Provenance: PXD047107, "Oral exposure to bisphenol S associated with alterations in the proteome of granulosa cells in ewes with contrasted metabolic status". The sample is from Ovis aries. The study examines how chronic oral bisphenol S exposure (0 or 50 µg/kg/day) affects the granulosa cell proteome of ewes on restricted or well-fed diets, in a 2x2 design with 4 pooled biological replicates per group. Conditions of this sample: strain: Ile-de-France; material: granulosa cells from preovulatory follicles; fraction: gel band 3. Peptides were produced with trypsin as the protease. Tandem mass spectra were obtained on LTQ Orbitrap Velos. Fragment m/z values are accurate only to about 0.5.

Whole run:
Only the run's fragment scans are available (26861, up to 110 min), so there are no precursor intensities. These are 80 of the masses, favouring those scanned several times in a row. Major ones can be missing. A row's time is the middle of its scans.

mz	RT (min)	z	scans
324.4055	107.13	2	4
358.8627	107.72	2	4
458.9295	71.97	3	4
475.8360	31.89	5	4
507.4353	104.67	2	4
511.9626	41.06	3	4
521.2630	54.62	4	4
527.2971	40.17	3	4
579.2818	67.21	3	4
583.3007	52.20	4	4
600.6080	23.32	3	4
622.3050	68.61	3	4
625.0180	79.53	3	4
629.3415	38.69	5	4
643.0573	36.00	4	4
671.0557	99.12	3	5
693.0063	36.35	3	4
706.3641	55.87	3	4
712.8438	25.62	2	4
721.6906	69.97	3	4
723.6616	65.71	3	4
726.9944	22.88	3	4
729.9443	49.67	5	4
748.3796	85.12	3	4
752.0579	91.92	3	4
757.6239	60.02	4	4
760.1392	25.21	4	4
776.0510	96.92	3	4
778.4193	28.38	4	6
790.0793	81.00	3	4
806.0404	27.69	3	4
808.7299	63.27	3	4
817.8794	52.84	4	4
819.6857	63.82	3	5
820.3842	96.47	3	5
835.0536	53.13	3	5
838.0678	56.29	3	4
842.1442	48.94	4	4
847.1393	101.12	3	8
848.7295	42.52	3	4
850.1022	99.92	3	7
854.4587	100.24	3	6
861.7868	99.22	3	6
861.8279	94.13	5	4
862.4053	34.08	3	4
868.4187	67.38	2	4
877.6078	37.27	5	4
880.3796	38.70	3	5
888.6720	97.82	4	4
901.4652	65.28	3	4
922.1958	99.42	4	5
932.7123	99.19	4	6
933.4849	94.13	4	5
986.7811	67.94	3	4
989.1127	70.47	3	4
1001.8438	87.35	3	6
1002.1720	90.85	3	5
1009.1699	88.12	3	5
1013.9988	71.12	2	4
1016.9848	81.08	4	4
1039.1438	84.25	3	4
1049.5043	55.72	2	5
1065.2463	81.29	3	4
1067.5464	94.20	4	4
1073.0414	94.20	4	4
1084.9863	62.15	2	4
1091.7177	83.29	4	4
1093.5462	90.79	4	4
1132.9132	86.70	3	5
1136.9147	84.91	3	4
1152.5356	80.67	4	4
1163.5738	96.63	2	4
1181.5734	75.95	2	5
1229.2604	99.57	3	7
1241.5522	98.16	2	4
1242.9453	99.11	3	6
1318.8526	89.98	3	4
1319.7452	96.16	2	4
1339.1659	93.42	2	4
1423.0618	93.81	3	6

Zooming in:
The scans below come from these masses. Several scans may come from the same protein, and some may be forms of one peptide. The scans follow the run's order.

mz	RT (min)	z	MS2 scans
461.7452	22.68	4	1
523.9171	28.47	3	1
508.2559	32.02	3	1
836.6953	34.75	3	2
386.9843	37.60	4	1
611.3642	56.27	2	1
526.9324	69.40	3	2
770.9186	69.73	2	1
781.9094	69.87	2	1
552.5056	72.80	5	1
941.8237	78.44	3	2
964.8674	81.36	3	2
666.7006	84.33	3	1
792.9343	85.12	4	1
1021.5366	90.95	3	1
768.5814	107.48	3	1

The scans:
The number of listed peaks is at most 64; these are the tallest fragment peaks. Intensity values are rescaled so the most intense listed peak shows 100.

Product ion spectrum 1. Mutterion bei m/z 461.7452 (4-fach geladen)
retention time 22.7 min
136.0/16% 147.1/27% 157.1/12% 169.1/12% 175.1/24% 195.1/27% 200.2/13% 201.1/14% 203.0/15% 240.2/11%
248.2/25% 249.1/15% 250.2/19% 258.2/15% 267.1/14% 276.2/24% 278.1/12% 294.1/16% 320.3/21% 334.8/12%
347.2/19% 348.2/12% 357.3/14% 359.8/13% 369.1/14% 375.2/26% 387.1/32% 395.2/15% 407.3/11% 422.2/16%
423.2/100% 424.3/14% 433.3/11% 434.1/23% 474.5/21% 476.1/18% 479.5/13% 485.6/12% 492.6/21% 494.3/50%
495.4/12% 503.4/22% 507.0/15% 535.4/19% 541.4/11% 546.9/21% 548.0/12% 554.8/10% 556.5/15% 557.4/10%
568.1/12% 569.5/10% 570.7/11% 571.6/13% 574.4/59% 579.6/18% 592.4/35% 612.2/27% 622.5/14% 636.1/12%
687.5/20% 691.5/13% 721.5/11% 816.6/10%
Peak annotations: y1 at 147.1; y2 at 276.2; y3 at 375.2; y4 at 503.4; y5 at 574.4; y6 at 687.5; y9(2+) at 554.8; y10(2+) at 612.2; b2 at 195.1; b3 at 294.1; b4 at 423.2; b5 at 494.3; b11(2+) at 636.1; y2-18 at 258.2; y7 or y14-18(2+) at 816.6; immonium Y at 136.0; b4+i at 424.3; b5+i at 495.4
Top candidate: HGVEAKNYEEIAKVEK - 99%

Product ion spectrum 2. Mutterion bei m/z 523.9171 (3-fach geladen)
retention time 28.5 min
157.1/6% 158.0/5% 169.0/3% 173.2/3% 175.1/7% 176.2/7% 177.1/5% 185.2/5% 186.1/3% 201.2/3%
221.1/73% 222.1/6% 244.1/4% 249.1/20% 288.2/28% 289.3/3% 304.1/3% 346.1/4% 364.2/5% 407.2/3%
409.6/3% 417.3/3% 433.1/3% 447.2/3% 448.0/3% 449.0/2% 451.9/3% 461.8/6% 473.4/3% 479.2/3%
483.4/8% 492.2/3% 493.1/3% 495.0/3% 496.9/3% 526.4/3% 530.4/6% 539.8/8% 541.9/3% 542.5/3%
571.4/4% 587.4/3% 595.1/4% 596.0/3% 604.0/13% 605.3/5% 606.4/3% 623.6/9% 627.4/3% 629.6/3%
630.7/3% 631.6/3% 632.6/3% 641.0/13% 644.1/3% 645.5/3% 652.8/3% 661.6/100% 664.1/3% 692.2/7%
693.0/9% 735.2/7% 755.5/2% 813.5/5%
Peak annotations: y1 at 175.1; y2 at 304.1; y8(2+) at 483.4; y9(2+) at 539.8; y10(2+) at 604.0; y11(2+) at 661.6; b2 at 249.1; b3 at 364.2; b4 at 492.2; b5 at 605.3; a2 at 221.1
Top candidate: TFDQLTSEESKER - 99%

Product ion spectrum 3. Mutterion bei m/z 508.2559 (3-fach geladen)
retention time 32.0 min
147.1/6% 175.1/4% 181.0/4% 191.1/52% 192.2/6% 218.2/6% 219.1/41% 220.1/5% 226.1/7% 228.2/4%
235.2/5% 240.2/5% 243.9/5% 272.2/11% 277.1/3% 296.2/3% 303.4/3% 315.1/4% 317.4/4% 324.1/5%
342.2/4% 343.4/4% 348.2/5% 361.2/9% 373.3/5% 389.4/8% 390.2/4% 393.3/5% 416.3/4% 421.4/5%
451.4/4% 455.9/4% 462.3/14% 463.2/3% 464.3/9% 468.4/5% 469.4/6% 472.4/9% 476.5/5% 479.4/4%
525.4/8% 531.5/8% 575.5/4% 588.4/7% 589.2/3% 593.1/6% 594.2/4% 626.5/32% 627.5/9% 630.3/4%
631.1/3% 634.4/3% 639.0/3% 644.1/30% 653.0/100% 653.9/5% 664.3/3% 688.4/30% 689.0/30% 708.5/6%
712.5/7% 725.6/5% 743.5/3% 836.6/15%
Peak annotations: y1 at 147.1; y2 at 218.2; y3 at 317.4; y4 at 464.3; y6 at 708.5; y8 at 836.6; y11(2+) at 588.4; y12(2+) at 653.0; y13(2+) at 688.4; b2 at 219.1; b3 at 348.2; b4 at 462.3; a2 at 191.1; y12-18(2+) or b12-18(2+) at 644.1; b4+i at 463.2
Top candidate: FAENPKGADEFVAK - 99%

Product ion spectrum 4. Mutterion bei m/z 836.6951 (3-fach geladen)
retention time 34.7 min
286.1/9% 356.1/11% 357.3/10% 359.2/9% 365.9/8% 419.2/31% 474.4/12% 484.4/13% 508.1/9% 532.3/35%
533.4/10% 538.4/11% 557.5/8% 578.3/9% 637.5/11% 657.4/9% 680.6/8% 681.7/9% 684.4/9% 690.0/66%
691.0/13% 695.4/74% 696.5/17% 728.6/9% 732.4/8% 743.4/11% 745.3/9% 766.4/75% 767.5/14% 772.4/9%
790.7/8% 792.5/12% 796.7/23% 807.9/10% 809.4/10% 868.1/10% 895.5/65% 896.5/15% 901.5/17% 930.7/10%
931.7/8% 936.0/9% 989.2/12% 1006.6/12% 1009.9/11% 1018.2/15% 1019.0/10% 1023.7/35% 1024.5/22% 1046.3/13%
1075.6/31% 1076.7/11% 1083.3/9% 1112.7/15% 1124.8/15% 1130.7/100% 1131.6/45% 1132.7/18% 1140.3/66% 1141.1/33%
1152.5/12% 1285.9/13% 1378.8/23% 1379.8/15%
Peak annotations: y3 at 419.2; y4 at 532.3; y5 at 695.4; y6 at 766.4; y7 at 895.5; y8 at 1023.7; y9 at 1152.5; y11 at 1378.8; y11(2+) at 690.0; y14(2+) at 868.1; y17(2+) at 1018.2; y18(2+) at 1075.6; y19(2+) at 1140.3; b3 at 359.2; b4 at 474.4; b10 at 1130.7; b13(2+) at 743.4; b17(2+) at 989.2; y4+i at 533.4; y5+i at 696.5; y6+i at 767.5; y7+i at 896.5; y8+i at 1024.5; b10+i at 1131.6; y11+i at 1379.8
Top candidate: TQEDGNERAEPEEQEAYLRED - 99%

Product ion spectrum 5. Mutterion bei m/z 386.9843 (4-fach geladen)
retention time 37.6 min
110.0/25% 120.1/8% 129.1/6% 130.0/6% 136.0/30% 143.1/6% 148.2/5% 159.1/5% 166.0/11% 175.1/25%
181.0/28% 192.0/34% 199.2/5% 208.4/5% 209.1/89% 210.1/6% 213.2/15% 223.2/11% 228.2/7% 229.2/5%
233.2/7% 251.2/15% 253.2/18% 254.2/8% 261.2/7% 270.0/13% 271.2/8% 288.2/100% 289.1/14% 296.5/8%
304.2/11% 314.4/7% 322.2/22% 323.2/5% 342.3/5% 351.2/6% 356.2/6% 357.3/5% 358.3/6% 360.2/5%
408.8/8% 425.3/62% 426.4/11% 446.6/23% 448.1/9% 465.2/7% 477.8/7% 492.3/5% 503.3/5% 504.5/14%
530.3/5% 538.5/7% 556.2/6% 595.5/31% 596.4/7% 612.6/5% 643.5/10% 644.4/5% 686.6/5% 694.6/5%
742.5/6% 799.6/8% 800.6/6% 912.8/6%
Peak annotations: y1 at 175.1; y2 at 288.2; y3 at 425.3; y3(2+) at 213.2; y4 at 538.5; y4(2+) at 270.0; y5 at 595.5; y6 at 694.6; y8(2+) at 477.8; y10(2+) at 612.6; y11(3+) at 446.6; b2 at 209.1; b3 at 322.2; b9(2+) at 504.5; b3-18 at 304.2; a2 at 181.0; immonium H at 110.0; immonium Y at 136.0; y5+i at 596.4
Top candidate: AHLIRPYVGIHLR - 99%

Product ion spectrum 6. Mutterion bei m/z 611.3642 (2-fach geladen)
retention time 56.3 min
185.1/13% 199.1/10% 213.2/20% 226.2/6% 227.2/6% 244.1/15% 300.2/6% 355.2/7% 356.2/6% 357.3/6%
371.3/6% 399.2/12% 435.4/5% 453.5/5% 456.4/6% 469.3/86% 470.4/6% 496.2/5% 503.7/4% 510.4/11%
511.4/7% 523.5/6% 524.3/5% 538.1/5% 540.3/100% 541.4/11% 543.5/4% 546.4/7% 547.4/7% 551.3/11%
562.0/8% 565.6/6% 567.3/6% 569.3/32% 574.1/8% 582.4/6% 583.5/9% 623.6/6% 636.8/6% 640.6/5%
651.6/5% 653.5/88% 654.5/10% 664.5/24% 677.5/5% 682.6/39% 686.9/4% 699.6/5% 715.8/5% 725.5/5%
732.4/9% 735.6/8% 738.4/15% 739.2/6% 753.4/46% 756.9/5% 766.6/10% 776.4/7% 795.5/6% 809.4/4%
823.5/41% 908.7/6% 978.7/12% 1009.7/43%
Peak annotations: y2 at 244.1; y4 at 469.3; y5 at 540.3; y6 at 653.5; y7 at 766.6; y8 at 823.5; y10 at 1009.7; y11(2+) at 562.0; b2 at 213.2; b4 at 399.2; b5 at 456.4; b6 at 569.3; b7 at 682.6; b8 at 753.4; b10 at 978.7; y2-18 at 226.2; y2-17 at 227.2; y3-17 at 355.2; b6-18 at 551.3; b7-18 at 664.5; b8-18 at 735.6; a2 at 185.1; a4 at 371.3; y4+i at 470.4; y5+i at 541.4; y6+i at 654.5
Top candidate: VLGEGLLAPQPK - 99%

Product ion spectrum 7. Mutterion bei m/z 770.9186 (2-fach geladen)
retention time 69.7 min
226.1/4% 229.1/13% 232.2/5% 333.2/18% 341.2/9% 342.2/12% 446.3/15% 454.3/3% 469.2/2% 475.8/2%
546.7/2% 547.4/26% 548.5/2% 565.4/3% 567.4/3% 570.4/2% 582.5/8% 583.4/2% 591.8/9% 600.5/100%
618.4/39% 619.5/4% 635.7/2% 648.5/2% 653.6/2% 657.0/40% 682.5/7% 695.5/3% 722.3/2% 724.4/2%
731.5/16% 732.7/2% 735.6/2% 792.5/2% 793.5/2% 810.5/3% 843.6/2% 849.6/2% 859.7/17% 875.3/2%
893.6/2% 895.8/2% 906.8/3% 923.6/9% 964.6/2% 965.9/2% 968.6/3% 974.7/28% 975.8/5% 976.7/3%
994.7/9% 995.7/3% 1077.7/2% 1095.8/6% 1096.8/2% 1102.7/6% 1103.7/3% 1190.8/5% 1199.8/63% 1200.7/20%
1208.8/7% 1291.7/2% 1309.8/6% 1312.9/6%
Peak annotations: y2 at 232.2; y3 at 333.2; y4 at 446.3; y5 at 547.4; y6 at 618.4; y7 at 731.5; y8 at 859.7; y9 at 974.7; y10 at 1102.7; y11 at 1199.8; y11(2+) at 600.5; y12 at 1312.9; y12(2+) at 657.0; b2 at 229.1; b3 at 342.2; b5 at 567.4; b6 at 682.5; b7 at 810.5; b8 at 923.6; b9 at 994.7; b10 at 1095.8; b11 at 1208.8; b12 at 1309.8; b7-18 at 792.5; b7-17 at 793.5; b10-18 at 1077.7; b11-18 at 1190.8; b12-18 at 1291.7; y5+i at 548.5; y6+i at 619.5; y7+i at 732.7; y9+i at 975.8; b9+i at 995.7; b10+i at 1096.8; y10+i at 1103.7; y11+i at 1200.7
Top candidate: VELPQDQLATLTGR - 99%

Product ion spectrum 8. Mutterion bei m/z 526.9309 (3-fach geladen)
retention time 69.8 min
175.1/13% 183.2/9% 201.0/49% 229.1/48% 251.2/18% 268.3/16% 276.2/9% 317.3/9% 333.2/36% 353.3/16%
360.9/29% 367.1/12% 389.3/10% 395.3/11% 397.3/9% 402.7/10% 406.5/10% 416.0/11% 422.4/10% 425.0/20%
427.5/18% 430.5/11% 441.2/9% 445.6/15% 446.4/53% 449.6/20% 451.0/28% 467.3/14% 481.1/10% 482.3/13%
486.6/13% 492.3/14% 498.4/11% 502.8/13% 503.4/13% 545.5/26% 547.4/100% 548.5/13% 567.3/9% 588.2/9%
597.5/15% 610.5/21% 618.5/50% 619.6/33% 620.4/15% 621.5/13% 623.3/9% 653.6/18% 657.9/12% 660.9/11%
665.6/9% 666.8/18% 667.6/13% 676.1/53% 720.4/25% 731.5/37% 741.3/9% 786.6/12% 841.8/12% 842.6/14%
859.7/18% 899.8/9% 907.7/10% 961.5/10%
Against scan 7, the neutral mass is about 37.95 Da heavier. Shared peaks include that scan's b2, y3, y4, y5, y6 and y7. Shifted by that mass, divided by the ion's charge: scan 7's b6 to 720.4, b8 to 961.5, y12(2+) to 676.1.
Peak annotations: y1 at 175.1; y3 at 333.2; y4 at 446.4; y5 at 547.4; y6 at 618.5; y7 at 731.5; y8(2+) at 430.5; y12(2+) at 676.1; b2 at 229.1; b6 at 720.4; b7(2+) at 425.0; b8 at 961.5; b5 or b10(2+) at 567.3; y5+i at 548.5
Top candidate: VELPQDQLATLTGR with a calcium ion in place of two protons (+37.947 Da) (unlocalised) - 90%

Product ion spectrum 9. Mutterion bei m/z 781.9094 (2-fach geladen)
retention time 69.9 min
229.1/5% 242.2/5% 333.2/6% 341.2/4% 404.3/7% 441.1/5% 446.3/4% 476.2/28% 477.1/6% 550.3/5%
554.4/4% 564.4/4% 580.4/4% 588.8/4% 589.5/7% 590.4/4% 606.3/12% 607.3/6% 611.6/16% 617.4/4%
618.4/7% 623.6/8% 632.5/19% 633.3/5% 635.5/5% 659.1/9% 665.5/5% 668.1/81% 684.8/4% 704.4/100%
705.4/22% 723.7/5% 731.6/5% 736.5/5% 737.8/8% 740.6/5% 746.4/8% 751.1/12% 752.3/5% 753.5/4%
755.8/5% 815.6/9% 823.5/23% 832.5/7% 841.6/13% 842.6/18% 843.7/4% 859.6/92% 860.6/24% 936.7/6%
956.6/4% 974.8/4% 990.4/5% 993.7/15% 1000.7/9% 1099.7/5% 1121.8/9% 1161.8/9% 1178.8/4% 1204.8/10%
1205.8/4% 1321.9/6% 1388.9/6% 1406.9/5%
Peak annotations: -
Top candidate: no confident match

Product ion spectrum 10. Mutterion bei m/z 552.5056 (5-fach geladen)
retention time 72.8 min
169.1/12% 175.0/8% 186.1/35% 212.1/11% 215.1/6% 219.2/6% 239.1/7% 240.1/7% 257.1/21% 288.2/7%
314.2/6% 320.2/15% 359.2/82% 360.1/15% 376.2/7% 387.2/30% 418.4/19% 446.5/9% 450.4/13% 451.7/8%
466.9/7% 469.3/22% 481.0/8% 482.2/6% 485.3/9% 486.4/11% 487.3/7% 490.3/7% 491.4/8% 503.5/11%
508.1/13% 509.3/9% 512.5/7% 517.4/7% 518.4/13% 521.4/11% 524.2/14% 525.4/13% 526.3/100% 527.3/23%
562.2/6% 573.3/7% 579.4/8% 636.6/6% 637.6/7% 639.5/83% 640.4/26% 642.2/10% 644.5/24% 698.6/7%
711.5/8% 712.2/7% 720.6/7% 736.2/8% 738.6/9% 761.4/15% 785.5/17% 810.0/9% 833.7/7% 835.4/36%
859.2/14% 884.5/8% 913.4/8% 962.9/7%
Peak annotations: y5 at 469.3; y6 at 526.3; y7 at 639.5; y7(2+) at 320.2; y8 at 738.6; y9 at 835.4; y9(2+) at 418.4; b2 at 186.1; b3 at 257.1; b12(2+) at 644.5; b2-17 at 169.1; b3-18 at 239.1; b4-17 at 387.2; b5-18 at 485.3; a4 at 376.2; y6+i at 527.3; y7+i at 640.4
Top candidate: ANAFVAELKDLDPARVNVPVIGGHAGK - 90%

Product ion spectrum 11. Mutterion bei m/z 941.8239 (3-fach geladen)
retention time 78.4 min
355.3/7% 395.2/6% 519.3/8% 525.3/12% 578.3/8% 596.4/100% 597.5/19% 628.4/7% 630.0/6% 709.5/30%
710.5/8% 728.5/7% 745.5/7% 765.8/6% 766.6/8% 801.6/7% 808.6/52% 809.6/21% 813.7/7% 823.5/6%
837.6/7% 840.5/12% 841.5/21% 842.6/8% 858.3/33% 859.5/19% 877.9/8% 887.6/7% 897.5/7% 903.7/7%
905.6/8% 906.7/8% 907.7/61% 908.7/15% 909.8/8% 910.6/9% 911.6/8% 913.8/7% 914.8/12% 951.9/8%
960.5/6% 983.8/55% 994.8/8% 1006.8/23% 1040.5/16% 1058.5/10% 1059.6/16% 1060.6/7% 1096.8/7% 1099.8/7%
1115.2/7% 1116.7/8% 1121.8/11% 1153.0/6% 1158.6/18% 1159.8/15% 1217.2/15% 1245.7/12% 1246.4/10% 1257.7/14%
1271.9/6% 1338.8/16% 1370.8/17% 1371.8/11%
Peak annotations: y6 at 596.4; y7 at 709.5; y7(2+) at 355.3; y8 at 808.6; y9 at 907.7; y10 at 1006.8; y11 at 1121.8; y13 at 1338.8; y16(2+) at 877.9; y18(2+) at 983.8; y19(2+) at 1040.5; y22(2+) at 1217.2; y23(2+) at 1245.7; b7 at 745.5; b8 at 858.3; b19(2+) at 1058.5; y6-18 at 578.3; b7-17 at 728.5; b8-18 at 840.5; b8-17 at 841.5; y6+i at 597.5; y7+i at 710.5; y8+i at 809.6; b8-17+i at 842.6; b8+i at 859.5; y9+i at 908.7
Top candidate: GYLGPEQLPDC[Propionamide]LKGC[Carbamidomethyl]DVVVIPAGVPR - 40%

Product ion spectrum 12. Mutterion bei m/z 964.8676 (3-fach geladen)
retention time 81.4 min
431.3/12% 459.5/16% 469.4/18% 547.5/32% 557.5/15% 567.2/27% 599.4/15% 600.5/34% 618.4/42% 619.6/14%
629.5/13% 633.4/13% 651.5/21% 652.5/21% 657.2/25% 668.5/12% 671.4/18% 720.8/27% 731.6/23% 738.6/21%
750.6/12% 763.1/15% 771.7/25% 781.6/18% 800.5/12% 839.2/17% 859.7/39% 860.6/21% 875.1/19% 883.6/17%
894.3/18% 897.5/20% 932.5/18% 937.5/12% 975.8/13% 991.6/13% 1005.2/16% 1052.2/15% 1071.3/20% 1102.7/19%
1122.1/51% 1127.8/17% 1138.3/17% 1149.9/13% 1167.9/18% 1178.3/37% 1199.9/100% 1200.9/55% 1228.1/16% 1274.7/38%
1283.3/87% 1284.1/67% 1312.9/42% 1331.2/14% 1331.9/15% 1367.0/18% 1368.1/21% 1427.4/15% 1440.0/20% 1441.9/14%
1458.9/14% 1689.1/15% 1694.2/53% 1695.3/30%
Compared with scan 7, the neutral mass is about 1351.76 Da heavier. The peaks in common include scan 7's y5, y6, y7, y8, y10, y11, y12 and y12(2+). Moved by the same mass: that scan's b3 to 1694.2 (b15 here).
Peak annotations: y5 at 547.5; y6 at 618.4; y7 at 731.6; y8 at 859.7; y10 at 1102.7; y11 at 1199.9; y12 at 1312.9; y12(2+) at 657.2; y13 at 1441.9; y15(3+) at 557.5; y16(2+) at 883.6; y21(2+) at 1178.3; y23(2+) at 1283.3; b6 at 651.5; b7 at 738.6; b10 at 1127.8; b15 at 1694.2; b20(2+) at 1138.3; y11(2+) or y6-18 at 600.5; y6+i at 619.6; y8+i at 860.6; y11+i at 1200.9; b15+i at 1695.3
Top candidate: TIIPLISQC[Carbamidomethyl]TPKVELPQDQLATLTGR - 99%

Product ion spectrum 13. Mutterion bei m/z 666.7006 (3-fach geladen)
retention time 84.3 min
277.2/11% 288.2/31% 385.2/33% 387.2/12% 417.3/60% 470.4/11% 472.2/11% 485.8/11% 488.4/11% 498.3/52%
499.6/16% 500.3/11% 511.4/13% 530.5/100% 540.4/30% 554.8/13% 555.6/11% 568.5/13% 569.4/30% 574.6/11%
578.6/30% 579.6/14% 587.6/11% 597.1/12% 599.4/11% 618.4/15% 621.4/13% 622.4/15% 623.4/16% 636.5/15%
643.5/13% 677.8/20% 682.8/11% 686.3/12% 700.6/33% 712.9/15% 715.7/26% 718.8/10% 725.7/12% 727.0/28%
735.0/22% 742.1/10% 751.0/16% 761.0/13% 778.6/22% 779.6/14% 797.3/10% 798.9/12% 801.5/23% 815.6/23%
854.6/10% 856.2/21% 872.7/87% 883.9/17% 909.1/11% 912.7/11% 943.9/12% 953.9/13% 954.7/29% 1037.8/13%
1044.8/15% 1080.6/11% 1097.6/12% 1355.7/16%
Peak annotations: y2 at 288.2; y3 at 417.3; y4 at 530.5; y5 at 643.5; y6 at 700.6; y7 at 815.6; y8 at 872.7; y10 at 1044.8; y14(2+) at 715.7; y15(2+) at 751.0; b4 at 385.2; b5 at 498.3; b6 at 569.4; b10 at 954.7; b15 at 1355.7; b16(2+) at 735.0; b18(2+) at 856.2; b19(2+) at 912.7; y8-18 at 854.6; a5 at 470.4
Top candidate: AAELIANSLATAGDGLIELR - 99%

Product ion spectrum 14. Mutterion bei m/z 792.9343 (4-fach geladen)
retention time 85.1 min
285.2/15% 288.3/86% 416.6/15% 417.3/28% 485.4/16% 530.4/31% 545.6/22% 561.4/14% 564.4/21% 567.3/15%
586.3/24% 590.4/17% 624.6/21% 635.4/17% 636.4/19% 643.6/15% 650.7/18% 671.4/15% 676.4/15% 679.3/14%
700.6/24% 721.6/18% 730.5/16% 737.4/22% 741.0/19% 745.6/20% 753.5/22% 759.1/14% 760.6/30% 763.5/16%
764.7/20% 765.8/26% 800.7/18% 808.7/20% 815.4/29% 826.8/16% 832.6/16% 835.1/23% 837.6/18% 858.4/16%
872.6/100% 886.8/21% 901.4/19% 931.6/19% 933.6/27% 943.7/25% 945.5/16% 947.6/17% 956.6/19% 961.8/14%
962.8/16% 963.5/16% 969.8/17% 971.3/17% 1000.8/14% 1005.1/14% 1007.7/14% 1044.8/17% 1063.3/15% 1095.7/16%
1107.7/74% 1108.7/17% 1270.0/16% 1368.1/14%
Relative to scan 13, this peptide measures about 1170.63 Da heavier. Shared peaks include that scan's y2, y3, y4, y5, y6, y8 and y10.
Peak annotations: y2 at 288.3; y3 at 417.3; y4 at 530.4; y5 at 643.6; y6 at 700.6; y8 at 872.6; y9 at 943.7; y10 at 1044.8; b10 at 956.6; b17(2+) at 835.1; b20(2+) at 971.3; b22(2+) at 1063.3
Top candidate: KAAIISAEGDSKAAELIANSLATAGDGLIELR - 90%

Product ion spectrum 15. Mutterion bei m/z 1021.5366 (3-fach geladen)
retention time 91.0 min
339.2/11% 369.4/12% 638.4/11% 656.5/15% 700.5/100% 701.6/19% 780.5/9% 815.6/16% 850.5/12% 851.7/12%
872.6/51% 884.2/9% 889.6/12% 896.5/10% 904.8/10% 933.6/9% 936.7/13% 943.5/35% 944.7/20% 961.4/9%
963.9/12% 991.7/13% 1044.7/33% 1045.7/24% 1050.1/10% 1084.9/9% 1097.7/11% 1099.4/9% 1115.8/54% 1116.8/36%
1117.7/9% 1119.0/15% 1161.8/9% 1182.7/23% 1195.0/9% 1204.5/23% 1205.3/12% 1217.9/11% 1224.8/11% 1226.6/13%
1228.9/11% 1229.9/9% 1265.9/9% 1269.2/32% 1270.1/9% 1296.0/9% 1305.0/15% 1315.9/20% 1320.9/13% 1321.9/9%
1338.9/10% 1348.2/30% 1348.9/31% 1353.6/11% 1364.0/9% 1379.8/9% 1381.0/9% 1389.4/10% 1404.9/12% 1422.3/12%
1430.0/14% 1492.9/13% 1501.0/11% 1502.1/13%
Peak annotations: -
Top candidate: unidentified

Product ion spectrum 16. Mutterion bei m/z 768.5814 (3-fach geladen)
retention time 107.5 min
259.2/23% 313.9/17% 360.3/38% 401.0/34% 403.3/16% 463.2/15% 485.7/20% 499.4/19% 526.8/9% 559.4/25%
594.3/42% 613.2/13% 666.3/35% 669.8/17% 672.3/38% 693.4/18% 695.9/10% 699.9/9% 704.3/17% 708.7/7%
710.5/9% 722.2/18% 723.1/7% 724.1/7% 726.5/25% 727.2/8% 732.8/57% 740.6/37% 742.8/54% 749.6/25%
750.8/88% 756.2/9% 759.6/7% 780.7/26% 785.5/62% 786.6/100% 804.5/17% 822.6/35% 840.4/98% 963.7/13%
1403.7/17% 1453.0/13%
Peak annotations: -
Top candidate: no confident match

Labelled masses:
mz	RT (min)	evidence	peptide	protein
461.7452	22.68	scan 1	HGVEAKNYEEIAKVEK	TMED10
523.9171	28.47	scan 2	TFDQLTSEESKER	Reticulocalbin-1 (A0A836CUX5)
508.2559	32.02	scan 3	FAENPKGADEFVAK	HADH
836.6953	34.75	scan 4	TQEDGNERAEPEEQEAYLRED	DIABLO
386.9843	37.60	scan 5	AHLIRPYVGIHLR	GDP-fucose protein O-fucosyltransferase 1 (A0A836A456)
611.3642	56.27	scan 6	VLGEGLLAPQPK	LRG1
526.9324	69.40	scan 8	VELPQDQLATLTGR with a calcium ion in place of two protons (+37.947 Da); the site is not settled	Malate dehydrogenase (A0A6P3EED1)
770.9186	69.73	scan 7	VELPQDQLATLTGR	Malate dehydrogenase (A0A6P3EED1)
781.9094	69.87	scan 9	unlabelled	-
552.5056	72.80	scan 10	ANAFVAELKDLDPARVNVPVIGGHAGK	Malate dehydrogenase (A0A6P3EED1)
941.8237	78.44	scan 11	GYLGPEQLPDC[Propionamide]LKGC[Carbamidomethyl]DVVVIPAGVPR (only a guess)	Malate dehydrogenase (A0A6P3EED1), if the peptide is right
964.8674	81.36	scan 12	TIIPLISQC[Carbamidomethyl]TPKVELPQDQLATLTGR	Malate dehydrogenase (A0A6P3EED1)
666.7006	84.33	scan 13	AAELIANSLATAGDGLIELR	PHB1
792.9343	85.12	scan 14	KAAIISAEGDSKAAELIANSLATAGDGLIELR	PHB1
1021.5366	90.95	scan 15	unlabelled	-
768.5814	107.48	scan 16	unlabelled	-

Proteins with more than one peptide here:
- Scans 7, 8, 10 and 12: 3 peptides of Malate dehydrogenase (JEQ12_012624, A0A6P3EED1). These scans cover residues 177-229 of its 338 residues. Scan 11 may belong here too.
- Scans 13 and 14: 2 peptides of Prohibitin 1 (PHB1, A0AC11DDW0). These scans cover residues 208-239 of its 272 residues.